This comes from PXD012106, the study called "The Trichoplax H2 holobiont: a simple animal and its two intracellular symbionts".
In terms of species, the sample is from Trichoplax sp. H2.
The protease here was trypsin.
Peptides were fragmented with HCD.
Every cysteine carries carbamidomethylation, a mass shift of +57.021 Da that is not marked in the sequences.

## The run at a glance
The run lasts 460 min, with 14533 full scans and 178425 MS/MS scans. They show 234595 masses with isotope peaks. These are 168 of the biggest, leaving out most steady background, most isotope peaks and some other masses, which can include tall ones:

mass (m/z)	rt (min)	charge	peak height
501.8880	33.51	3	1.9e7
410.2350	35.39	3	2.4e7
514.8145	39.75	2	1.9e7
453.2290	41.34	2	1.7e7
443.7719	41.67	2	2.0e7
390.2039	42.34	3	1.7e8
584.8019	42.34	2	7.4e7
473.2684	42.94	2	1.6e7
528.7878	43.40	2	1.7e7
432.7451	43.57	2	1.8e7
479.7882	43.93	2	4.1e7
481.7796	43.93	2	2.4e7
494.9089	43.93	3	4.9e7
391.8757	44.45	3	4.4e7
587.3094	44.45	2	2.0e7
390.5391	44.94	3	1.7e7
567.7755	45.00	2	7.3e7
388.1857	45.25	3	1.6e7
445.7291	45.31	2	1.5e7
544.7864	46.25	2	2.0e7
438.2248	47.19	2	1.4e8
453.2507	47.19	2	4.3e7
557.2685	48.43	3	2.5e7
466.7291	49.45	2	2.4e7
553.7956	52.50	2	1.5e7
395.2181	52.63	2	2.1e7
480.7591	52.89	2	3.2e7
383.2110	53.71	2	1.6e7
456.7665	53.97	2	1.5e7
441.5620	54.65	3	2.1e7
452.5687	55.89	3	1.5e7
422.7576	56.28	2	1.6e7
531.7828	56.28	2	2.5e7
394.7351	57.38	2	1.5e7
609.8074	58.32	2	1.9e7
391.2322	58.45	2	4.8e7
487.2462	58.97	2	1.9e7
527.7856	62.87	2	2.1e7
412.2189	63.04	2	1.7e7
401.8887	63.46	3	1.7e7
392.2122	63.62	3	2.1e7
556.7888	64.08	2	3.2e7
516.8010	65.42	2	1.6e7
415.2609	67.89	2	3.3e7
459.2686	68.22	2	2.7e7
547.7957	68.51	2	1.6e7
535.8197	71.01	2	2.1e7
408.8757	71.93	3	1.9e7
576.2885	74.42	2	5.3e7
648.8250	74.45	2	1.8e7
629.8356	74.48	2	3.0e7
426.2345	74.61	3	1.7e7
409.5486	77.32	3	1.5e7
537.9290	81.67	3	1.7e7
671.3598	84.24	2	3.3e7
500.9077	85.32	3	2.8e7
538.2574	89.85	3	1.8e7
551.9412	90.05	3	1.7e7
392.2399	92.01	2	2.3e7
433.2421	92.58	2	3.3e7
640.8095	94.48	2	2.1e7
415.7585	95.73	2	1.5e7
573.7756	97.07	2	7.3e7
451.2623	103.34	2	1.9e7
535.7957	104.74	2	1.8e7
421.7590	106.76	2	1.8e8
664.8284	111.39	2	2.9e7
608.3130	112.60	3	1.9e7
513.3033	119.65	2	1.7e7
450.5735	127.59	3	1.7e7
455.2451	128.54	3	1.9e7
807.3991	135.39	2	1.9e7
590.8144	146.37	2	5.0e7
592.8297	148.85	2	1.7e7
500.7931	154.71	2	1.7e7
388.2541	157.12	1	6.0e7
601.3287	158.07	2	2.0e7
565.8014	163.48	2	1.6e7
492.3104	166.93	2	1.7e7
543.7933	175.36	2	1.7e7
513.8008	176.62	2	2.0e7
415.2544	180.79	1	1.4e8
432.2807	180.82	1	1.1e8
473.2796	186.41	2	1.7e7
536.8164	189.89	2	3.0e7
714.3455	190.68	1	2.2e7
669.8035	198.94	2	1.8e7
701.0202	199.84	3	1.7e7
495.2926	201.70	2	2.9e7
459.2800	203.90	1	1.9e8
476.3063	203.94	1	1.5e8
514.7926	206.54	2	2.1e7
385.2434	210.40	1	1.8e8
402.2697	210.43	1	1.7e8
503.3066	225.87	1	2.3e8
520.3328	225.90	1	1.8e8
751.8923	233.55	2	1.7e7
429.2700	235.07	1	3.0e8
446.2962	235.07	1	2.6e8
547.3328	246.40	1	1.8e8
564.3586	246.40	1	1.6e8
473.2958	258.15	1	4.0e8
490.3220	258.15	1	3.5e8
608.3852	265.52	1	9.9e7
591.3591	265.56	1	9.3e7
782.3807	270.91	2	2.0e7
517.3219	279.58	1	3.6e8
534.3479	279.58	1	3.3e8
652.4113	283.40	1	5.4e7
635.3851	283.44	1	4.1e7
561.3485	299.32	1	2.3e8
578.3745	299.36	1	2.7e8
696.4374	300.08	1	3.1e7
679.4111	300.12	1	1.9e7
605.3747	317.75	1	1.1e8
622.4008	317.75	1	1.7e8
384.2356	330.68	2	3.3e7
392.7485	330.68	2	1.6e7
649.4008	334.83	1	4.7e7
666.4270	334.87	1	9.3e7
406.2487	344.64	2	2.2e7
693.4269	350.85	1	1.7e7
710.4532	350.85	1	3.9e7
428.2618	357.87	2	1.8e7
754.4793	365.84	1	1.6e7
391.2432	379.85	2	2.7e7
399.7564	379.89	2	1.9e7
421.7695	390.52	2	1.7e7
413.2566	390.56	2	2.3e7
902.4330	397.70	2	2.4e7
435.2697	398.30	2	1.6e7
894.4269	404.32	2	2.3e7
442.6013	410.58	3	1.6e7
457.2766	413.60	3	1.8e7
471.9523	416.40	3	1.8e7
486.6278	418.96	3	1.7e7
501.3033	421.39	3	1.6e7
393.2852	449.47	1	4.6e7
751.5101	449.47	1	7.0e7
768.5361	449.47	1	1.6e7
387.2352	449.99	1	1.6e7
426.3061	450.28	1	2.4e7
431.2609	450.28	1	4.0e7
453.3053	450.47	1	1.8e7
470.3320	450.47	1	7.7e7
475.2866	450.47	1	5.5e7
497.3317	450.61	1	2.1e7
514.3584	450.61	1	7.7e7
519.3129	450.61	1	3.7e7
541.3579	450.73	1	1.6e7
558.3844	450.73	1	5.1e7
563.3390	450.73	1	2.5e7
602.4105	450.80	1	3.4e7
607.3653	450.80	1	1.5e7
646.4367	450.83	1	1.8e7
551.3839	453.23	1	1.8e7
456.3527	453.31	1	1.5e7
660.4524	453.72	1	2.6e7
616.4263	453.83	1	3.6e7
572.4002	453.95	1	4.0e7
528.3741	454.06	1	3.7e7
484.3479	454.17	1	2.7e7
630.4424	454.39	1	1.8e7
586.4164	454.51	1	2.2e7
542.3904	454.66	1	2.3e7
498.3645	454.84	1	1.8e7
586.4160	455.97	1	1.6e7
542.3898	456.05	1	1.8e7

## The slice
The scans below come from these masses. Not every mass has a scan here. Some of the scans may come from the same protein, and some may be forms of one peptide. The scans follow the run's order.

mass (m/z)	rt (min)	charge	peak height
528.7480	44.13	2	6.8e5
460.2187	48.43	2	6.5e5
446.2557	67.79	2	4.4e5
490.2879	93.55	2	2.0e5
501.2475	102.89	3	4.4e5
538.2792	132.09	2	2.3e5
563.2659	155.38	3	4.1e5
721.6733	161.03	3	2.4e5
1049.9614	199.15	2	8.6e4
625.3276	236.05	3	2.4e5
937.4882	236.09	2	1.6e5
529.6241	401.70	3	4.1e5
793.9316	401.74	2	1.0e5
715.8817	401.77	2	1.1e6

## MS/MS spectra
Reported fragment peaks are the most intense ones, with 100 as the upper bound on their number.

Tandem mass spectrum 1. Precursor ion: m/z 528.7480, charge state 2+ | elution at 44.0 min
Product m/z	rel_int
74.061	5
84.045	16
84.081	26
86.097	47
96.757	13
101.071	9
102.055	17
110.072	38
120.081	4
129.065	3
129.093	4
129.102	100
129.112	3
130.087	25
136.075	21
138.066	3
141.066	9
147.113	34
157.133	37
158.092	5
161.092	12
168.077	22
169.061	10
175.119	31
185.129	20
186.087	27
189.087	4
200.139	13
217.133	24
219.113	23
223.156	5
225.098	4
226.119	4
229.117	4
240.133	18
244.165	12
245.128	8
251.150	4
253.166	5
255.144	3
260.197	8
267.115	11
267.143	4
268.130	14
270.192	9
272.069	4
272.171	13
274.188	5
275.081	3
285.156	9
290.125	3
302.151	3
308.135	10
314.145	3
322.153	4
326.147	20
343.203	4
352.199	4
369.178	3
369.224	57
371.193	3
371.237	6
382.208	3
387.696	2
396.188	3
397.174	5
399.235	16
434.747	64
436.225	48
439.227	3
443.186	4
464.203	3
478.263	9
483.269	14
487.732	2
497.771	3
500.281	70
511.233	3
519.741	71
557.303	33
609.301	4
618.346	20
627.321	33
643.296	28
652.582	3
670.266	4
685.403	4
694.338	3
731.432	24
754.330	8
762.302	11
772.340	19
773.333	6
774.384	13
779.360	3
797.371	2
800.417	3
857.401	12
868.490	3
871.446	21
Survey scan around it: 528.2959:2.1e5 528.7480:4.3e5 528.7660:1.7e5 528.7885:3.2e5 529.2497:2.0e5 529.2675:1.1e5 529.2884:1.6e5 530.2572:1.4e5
Candidates: {"QGVECNPPR": 0.99}
Source protein: Lysine--tRNA ligase (TRIADDRAFT_50208, B3RVL3, Trichoplax adhaerens)
Fragment ions:
- 84.045: imm. E-18
- 101.071: a1
- 102.055: imm. E
- 129.112: imm. R
- 158.092: a2
- 168.077: b2-18
- 169.061: b2-17
- 175.119: y1
- 186.087: b2
- 255.144: y2-17
- 267.143: b3-18
- 268.130: b3-17
- 272.171: y2
- 285.156: b3
- 322.153: y5^2
- 352.199: y3-17
- 369.224: y3
- 396.188: b4-18
- 397.174: b4-17
- 483.269: y4
- 519.741: precursor-18^2
- 643.296: y5
- 670.266: b6-18
- 754.330: y6-18
- 772.340: y6
Another precursor seems to contribute: TSHIEQTIK, 2+, precursor 528.79. Ions: y1 147.113, b2 189.087, y2 260.197, b3 326.147, b4 439.227, y5 618.346, y6 731.432, y7 868.490

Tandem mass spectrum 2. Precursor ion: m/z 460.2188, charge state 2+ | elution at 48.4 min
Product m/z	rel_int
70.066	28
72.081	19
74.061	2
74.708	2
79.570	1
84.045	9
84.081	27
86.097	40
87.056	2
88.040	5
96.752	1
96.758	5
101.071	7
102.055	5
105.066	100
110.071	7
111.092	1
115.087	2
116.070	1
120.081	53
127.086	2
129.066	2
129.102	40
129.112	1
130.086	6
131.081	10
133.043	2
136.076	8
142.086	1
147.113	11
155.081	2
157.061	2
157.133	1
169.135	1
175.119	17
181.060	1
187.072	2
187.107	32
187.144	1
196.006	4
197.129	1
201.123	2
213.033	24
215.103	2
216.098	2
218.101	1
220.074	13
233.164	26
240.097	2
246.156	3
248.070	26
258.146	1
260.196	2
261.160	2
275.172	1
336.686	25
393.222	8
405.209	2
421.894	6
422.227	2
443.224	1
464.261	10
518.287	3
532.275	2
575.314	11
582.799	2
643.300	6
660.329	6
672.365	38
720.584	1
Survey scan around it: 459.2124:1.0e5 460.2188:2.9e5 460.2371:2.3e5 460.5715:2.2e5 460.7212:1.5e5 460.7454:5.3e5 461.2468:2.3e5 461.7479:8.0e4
Candidates: {"SCPGLTER": 0.98}
Source protein: Lysine--tRNA ligase (TRIADDRAFT_50208, B3RVL3, Trichoplax adhaerens)
Fragment ions:
- 70.066: imm. P
- 74.061: imm. T
- 84.045: imm. E-18
- 86.097: imm. L/I
- 102.055: imm. E
- 129.112: imm. R
- 133.043: imm. C(cam)
- 175.119: y1
- 220.074: a2
- 248.070: b2
- 336.686: y6^2
- 405.209: y3
- 575.314: y5
- 672.365: y6

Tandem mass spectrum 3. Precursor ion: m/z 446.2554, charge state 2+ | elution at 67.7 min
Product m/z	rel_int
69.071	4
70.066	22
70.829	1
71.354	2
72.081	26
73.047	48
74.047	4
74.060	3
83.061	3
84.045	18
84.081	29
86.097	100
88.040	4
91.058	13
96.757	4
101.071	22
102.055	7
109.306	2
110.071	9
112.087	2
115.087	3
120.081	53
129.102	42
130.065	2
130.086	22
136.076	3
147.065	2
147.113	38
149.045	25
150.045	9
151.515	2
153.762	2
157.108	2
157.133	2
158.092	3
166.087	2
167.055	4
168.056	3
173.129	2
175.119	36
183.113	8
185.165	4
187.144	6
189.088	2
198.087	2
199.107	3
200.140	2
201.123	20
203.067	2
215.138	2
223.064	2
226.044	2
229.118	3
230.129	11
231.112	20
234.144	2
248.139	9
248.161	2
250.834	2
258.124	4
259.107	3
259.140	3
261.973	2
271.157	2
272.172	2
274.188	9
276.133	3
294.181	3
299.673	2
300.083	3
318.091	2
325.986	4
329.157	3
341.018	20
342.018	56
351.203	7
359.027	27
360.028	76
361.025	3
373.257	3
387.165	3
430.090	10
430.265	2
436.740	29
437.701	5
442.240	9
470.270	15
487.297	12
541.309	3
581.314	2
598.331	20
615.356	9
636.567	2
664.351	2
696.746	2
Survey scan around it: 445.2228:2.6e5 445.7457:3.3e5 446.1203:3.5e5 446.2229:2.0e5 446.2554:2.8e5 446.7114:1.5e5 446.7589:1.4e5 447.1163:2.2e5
Candidates: {"RGDIVGFK": 0.98}
Source protein: Lysine--tRNA ligase (TRIADDRAFT_50208, B3RVL3, Trichoplax adhaerens)
Fragment ions:
- 72.081: imm. V
- 84.081: imm. K-17
- 86.097: imm. L/I
- 88.040: imm. D
- 112.087: imm. R-17
- 120.081: imm. F
- 129.102: y1-18
- 130.086: y1-17
- 147.113: y1
- 271.157: b5^2
- 294.181: y2
- 329.157: b3
- 351.203: y3
- 442.240: b4
- 541.309: b5
- 598.331: b6

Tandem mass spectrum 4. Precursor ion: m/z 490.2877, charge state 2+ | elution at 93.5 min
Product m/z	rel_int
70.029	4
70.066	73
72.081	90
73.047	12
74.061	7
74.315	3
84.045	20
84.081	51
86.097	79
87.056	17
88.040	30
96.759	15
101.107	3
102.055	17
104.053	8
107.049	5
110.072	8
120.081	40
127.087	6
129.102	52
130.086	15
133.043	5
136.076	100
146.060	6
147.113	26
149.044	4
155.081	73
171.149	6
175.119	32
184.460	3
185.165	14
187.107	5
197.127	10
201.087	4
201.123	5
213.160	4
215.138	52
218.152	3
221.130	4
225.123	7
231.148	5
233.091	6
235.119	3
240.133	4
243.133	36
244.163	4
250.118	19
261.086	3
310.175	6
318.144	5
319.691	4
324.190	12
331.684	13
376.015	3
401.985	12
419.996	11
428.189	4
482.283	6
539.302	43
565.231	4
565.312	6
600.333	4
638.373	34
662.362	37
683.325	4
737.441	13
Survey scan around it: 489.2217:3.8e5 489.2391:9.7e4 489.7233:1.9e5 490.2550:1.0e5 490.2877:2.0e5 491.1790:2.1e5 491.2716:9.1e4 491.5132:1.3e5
Candidates: {"ELVVGGLHR": 0.99}
Source protein: Lysine--tRNA ligase (TRIADDRAFT_50208, B3RVL3, Trichoplax adhaerens)
Fragment ions:
- 72.081: imm. V
- 84.045: imm. E-18
- 86.097: imm. L/I
- 102.055: a1
- 110.072: imm. H
- 175.119: y1
- 215.138: a2
- 225.123: b2-18
- 243.133: b2
- 319.691: y6^2
- 324.190: b3-18
- 482.283: y4
- 539.302: y5
- 638.373: y6
- 737.441: y7

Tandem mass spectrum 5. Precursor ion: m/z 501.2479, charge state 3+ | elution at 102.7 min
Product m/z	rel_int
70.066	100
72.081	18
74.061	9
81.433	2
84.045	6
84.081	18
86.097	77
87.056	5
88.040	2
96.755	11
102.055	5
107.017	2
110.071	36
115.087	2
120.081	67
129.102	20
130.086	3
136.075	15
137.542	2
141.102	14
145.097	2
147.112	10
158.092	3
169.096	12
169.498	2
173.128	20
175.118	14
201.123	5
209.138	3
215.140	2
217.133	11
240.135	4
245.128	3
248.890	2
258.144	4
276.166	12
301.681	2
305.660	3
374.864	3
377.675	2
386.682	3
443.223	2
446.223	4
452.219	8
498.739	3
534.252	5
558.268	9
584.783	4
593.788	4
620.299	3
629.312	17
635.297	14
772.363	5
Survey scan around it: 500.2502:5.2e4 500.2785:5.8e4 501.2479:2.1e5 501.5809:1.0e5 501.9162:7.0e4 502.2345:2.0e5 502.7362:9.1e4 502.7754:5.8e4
Candidates: {"FPAATELHTEETR": 0.99}
Source protein: Lysine--tRNA ligase (TRIADDRAFT_50208, B3RVL3, Trichoplax adhaerens)
Fragment ions:
- 70.066: imm. P
- 74.061: imm. T
- 84.045: imm. E-18
- 86.097: imm. L/I
- 102.055: imm. E
- 110.071: imm. H
- 120.081: imm. F
- 141.102: PA-28 internal
- 158.092: y1-17
- 169.096: PA internal
- 175.118: y1
- 217.133: a2
- 240.135: PAA internal
- 245.128: b2
- 276.166: y2
- 377.675: y6-18^2
- 386.682: y6^2
- 443.223: y7^2
- 498.739: y8-18^2
- 534.252: y4
- 558.268: y9^2
- 584.783: y10-18^2
- 593.788: y10^2
- 620.299: y11-18^2
- 635.297: y5
- 772.363: y6

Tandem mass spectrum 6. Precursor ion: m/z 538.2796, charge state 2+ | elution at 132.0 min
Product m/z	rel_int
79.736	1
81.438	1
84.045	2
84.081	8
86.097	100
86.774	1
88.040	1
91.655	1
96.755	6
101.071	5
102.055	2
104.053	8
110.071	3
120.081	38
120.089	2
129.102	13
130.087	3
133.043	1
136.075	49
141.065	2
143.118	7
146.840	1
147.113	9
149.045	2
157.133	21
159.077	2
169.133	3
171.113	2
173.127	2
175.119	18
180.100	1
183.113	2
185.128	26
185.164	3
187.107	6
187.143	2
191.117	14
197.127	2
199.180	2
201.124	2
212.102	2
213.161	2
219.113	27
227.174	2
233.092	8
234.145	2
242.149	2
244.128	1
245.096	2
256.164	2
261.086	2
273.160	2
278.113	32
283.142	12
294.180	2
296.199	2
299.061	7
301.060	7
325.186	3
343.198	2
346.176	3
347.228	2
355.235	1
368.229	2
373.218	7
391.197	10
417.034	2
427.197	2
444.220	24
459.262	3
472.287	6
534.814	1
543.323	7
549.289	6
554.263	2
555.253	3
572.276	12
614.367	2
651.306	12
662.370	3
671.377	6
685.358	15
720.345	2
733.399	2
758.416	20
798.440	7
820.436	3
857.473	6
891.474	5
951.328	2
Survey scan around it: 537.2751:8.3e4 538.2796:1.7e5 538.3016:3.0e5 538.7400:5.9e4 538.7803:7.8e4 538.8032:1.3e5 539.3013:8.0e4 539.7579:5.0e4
Candidates: {"YNLLQPGDR": 0.99}
Source protein: Lysine--tRNA ligase (TRIADDRAFT_50208, B3RVL3, Trichoplax adhaerens)
Fragment ions:
- 84.045: imm. Q-17
- 86.097: imm. L/I
- 88.040: imm. D
- 101.071: imm. Q
- 136.075: imm. Y
- 175.119: y1
- 199.180: LL-28 internal
- 227.174: LL internal
- 242.149: LQ internal
- 261.086: b2-17
- 278.113: b2
- 355.235: LLQ internal
- 391.197: b3
- 427.197: y4-17
- 444.220: y4
- 554.263: y5-18
- 555.253: y5-17
- 572.276: y5
- 685.358: y6
- 798.440: y7
Another precursor seems to contribute: IAASALSDISK, 2+, precursor 538.30. Ions: y1 147.113, b2 185.128, y2 234.145, b3 256.164, b4 343.198, y3 347.228, y5 549.289, y6 662.370, y8 820.436, y9 891.474

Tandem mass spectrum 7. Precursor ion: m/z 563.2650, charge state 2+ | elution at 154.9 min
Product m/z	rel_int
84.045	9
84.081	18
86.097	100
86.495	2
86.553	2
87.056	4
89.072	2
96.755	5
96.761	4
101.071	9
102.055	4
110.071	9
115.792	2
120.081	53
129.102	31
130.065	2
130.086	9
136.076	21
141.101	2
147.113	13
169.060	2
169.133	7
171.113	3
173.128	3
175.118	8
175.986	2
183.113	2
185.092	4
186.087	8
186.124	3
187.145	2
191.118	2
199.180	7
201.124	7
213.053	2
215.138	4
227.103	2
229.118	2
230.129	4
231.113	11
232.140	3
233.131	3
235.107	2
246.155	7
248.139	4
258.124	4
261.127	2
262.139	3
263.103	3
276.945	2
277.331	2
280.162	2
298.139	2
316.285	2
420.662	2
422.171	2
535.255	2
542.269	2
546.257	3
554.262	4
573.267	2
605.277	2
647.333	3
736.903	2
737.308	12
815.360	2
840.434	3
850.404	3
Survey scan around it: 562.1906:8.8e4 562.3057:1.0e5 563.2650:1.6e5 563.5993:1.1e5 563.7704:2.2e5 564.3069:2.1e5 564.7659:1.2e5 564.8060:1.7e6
Candidates: {"QFLSDLCDK": 0.90}
Source protein: Lysine--tRNA ligase (TRIADDRAFT_50208, B3RVL3, Trichoplax adhaerens)
Fragment ions:
- 84.045: imm. Q-17
- 84.081: imm. K-17
- 86.097: imm. L/I
- 101.071: a1
- 120.081: imm. F
- 129.102: y1-18
- 130.086: y1-17
- 147.113: y1
- 173.128: LS-28 internal
- 183.113: LS-18 internal
- 201.124: LS internal
- 229.118: DL internal
- 248.139: a2
- 258.124: b2-18
- 262.139: y2
- 422.171: y3
- 535.255: y4
- 554.262: precursor-18^2
- 573.267: b5-18
- 737.308: y6
- 850.404: y7

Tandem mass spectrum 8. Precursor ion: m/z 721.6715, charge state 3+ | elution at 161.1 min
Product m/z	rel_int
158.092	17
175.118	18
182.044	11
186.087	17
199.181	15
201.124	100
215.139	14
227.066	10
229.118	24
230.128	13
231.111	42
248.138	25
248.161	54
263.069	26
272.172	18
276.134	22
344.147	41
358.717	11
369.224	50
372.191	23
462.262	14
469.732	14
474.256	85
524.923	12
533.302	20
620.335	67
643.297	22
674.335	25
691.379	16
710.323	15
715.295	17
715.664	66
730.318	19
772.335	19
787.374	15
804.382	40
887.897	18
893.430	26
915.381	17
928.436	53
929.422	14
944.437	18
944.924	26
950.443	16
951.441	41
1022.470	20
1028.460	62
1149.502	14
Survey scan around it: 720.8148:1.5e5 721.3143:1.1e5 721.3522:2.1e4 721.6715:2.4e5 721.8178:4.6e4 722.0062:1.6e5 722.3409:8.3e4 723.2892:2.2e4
Relative to scan 1, the neutral mass is about 1106.51 Da heavier. Shared peaks include scan 1's y1, y2, y3, y5 and y6.
Candidates: {"QFLSDLCDKQGVECNPPR": 0.99}
Source protein: Lysine--tRNA ligase (TRIADDRAFT_50208, B3RVL3, Trichoplax adhaerens)
Fragment ions:
- 158.092: y1-17
- 175.118: y1
- 248.138: a2
- 272.172: y2
- 276.134: b2
- 369.224: y3
- 372.191: b3-17
- 643.297: y5
- 715.664: precursor-18^3
- 730.318: y12^2
- 772.335: y6
- 887.897: y15^2
- 928.436: y8
- 944.437: y16^2
Another precursor seems to contribute: DLDM[Oxidation]FEAEPETK, 2+, precursor 720.81. Ions: b2 229.118, y2 248.161, b3 344.147, y4 474.256, y6 674.335, y8 950.443

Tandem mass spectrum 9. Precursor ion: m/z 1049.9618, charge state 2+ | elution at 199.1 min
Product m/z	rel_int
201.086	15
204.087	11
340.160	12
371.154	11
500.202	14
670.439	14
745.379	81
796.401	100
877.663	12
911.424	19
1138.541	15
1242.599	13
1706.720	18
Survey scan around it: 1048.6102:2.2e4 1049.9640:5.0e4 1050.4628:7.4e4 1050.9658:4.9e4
Candidates: {"QTSAEADEENLDPNQYFK": 0.60}
Source protein: Lysine--tRNA ligase (TRIADDRAFT_50208, B3RVL3, Trichoplax adhaerens), if the peptide is right
Fragment ions:
- 201.086: AE internal
- 340.160: PNQ internal
- 371.154: b4-17
- 500.202: b5-17
- 796.401: y6
- 911.424: y7
- 1138.541: y9

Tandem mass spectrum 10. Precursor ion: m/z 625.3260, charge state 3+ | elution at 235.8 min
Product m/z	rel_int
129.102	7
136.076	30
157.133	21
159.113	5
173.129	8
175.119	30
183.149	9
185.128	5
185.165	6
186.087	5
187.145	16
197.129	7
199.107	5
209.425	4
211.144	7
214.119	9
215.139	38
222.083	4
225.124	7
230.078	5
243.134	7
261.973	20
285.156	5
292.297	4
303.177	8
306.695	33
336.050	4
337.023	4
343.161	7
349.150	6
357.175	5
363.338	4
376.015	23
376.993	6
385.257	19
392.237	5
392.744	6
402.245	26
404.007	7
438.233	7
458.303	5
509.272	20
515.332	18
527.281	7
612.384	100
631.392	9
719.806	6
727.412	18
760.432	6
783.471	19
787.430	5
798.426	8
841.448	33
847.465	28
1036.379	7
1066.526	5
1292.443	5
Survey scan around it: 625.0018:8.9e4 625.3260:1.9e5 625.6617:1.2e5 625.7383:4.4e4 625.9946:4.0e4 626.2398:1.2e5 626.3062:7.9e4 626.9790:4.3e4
Candidates: {"EIVNAYTELNDPIVQR": 0.99}
Source protein: Lysine--tRNA ligase (TRIADDRAFT_50208, B3RVL3, Trichoplax adhaerens)
Fragment ions:
- 136.076: imm. Y
- 175.119: y1
- 183.149: PI-28 internal
- 186.087: NA internal
- 211.144: PI internal
- 214.119: VN internal
- 215.139: a2
- 225.124: b2-18
- 230.078: ND internal
- 243.134: b2
- 285.156: VNA internal
- 303.177: y2
- 306.695: y5^2
- 343.161: LND internal
- 349.150: NAY internal
- 357.175: ELN internal
- 402.245: y3
- 438.233: b4-18
- 509.272: b5-18
- 515.332: y4
- 527.281: b5
- 612.384: y5
- 727.412: y6
- 841.448: y7

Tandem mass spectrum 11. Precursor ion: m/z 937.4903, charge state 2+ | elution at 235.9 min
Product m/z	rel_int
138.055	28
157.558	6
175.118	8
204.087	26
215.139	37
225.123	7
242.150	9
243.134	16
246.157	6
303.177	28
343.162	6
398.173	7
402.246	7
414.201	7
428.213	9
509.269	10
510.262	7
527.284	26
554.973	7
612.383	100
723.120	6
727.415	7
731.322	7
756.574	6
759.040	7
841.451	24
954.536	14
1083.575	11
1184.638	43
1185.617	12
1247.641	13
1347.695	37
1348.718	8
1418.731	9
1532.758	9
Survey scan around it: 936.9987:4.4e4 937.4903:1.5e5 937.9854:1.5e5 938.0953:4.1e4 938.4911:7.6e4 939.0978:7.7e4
The same neutral mass as scan 10, in a different charge state and at about the same time. Shared peaks include scan 10's b2, b5, y1, y2, y3, y5, y6 and y7.
Candidates: {"EIVNAYTELNDPIVQR": 0.99}
Source protein: Lysine--tRNA ligase (TRIADDRAFT_50208, B3RVL3, Trichoplax adhaerens)
Fragment ions:
- 175.118: y1
- 215.139: a2
- 225.123: b2-18
- 243.134: b2
- 303.177: y2
- 343.162: LND internal
- 402.246: y3
- 509.269: b5-18
- 510.262: b5-17
- 527.284: b5
- 612.383: y5
- 727.415: y6
- 841.451: y7
- 954.536: y8
- 1083.575: y9
- 1184.638: y10
- 1347.695: y11
- 1418.731: y12
- 1532.758: y13

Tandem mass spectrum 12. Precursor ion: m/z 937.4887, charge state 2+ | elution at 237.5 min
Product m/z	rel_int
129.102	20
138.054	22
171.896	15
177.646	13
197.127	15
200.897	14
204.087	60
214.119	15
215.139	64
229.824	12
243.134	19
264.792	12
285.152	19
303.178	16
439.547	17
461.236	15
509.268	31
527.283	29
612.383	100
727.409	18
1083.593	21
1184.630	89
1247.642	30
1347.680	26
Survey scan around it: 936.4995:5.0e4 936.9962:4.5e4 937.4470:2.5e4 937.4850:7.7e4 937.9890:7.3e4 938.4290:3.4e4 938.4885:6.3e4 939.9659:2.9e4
Same precursor as scan 11, but 2 min later. Shared peaks include scan 11's b2, b5, y2, y5, y6, y10 and y11.
Candidates: {"EIVNAYTELNDPIVQR": 0.90}
Source protein: Lysine--tRNA ligase (TRIADDRAFT_50208, B3RVL3, Trichoplax adhaerens)
Fragment ions:
- 214.119: VN internal
- 215.139: a2
- 243.134: b2
- 303.178: y2
- 509.268: b5-18
- 527.283: b5
- 612.383: y5
- 727.409: y6
- 1184.630: y10
- 1347.680: y11

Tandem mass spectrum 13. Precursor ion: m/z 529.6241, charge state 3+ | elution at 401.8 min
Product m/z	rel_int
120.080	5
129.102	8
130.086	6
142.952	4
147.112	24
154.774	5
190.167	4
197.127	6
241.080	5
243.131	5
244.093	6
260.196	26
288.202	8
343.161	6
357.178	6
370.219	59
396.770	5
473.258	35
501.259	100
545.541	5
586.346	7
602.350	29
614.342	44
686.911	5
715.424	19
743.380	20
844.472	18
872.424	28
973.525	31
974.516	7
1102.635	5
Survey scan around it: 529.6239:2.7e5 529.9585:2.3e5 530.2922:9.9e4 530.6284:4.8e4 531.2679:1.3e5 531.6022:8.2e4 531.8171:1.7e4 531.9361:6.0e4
Candidates: {"RVNMIEELENVLK": 0.99}
Source protein: Lysine--tRNA ligase (TRIADDRAFT_50208, B3RVL3, Trichoplax adhaerens)
Fragment ions:
- 120.080: b2-17^2
- 129.102: y1-18
- 130.086: y1-17
- 147.112: y1
- 243.131: IE internal
- 244.093: EN internal
- 260.196: y2
- 343.161: ENV internal
- 357.178: LEN internal
- 370.219: b3
- 501.259: b4
- 586.346: a5
- 602.350: y5
- 614.342: b5
- 715.424: y6
- 743.380: b6
- 844.472: y7
- 872.424: b7
- 973.525: y8

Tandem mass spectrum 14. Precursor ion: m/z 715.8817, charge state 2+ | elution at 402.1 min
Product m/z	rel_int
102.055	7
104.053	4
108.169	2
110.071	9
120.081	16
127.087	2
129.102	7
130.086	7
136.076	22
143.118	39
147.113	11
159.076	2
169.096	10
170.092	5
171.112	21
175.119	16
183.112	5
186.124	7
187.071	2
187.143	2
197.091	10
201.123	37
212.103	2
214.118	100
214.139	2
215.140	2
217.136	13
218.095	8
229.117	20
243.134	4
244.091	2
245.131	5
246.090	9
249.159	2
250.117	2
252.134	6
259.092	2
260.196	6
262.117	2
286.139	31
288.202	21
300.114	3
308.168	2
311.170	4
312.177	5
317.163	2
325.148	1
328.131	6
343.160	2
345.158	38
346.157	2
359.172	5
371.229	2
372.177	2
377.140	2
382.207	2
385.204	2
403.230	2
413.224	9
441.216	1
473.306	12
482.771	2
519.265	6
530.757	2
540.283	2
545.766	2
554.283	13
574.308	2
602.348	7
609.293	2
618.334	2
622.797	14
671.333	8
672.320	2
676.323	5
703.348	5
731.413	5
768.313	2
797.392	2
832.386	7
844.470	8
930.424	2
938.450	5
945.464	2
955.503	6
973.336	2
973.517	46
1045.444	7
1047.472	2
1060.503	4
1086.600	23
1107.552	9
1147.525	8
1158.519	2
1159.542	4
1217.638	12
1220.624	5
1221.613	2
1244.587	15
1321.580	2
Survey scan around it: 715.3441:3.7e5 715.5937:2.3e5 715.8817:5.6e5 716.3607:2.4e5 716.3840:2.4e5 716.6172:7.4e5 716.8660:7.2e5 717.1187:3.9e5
Against scan 13, the neutral mass is about 156.10 Da lighter. The peaks in common include that scan's y1, y2, y5, y7 and y8. Moved by the same mass: scan 13's b3 to 214.118 (b2 here), b4 to 345.158 (b3 here).
Candidates: {"VNMIEELENVLK": 0.99}
Source protein: Lysine--tRNA ligase (TRIADDRAFT_50208, B3RVL3, Trichoplax adhaerens)
Fragment ions:
- 102.055: imm. E
- 104.053: imm. M
- 129.102: y1-18
- 130.086: y1-17
- 147.113: y1
- 186.124: a2
- 197.091: b2-17
- 214.118: b2
- 260.196: y2
- 317.163: a3
- 325.148: ENV-18 internal
- 328.131: b3-17
- 343.160: ENV internal
- 345.158: b3
- 359.172: NMI internal
- 372.177: IEE internal
- 441.216: b4-17
- 473.306: y4
- 602.348: y5
- 844.470: y7
- 955.503: y8-18
- 973.517: y8
- 1086.600: y9
- 1217.638: y10

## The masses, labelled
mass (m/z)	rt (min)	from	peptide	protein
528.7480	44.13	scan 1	QGVECNPPR	Lysine--tRNA ligase (B3RVL3)
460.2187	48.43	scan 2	SCPGLTER	Lysine--tRNA ligase (B3RVL3)
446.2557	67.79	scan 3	RGDIVGFK	Lysine--tRNA ligase (B3RVL3)
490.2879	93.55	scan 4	ELVVGGLHR	Lysine--tRNA ligase (B3RVL3)
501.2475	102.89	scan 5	FPAATELHTEETR	Lysine--tRNA ligase (B3RVL3)
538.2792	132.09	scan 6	YNLLQPGDR	Lysine--tRNA ligase (B3RVL3)
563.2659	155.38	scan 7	QFLSDLCDK	Lysine--tRNA ligase (B3RVL3)
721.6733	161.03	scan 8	QFLSDLCDKQGVECNPPR	Lysine--tRNA ligase (B3RVL3)
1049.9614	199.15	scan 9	QTSAEADEENLDPNQYFK (uncertain)	Lysine--tRNA ligase (B3RVL3), if the peptide is right
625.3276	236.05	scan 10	EIVNAYTELNDPIVQR	Lysine--tRNA ligase (B3RVL3)
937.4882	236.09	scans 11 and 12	EIVNAYTELNDPIVQR	Lysine--tRNA ligase (B3RVL3)
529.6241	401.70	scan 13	RVNMIEELENVLK	Lysine--tRNA ligase (B3RVL3)
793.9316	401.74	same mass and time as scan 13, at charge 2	RVNMIEELENVLK	Lysine--tRNA ligase (B3RVL3)
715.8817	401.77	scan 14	VNMIEELENVLK	Lysine--tRNA ligase (B3RVL3)

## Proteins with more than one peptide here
- Scans 1, 2, 3, 4, 5, 6, 7, 8, 10, 11, 12, 13 and 14: 11 peptides of Lysine--tRNA ligase (TRIADDRAFT_50208, B3RVL3, Trichoplax adhaerens). These scans cover residues 79-87, 142-149, 270-278, 357-369, 372-402, 442-449 and 458-473 of its 547 residues. Scan 9 may belong here too.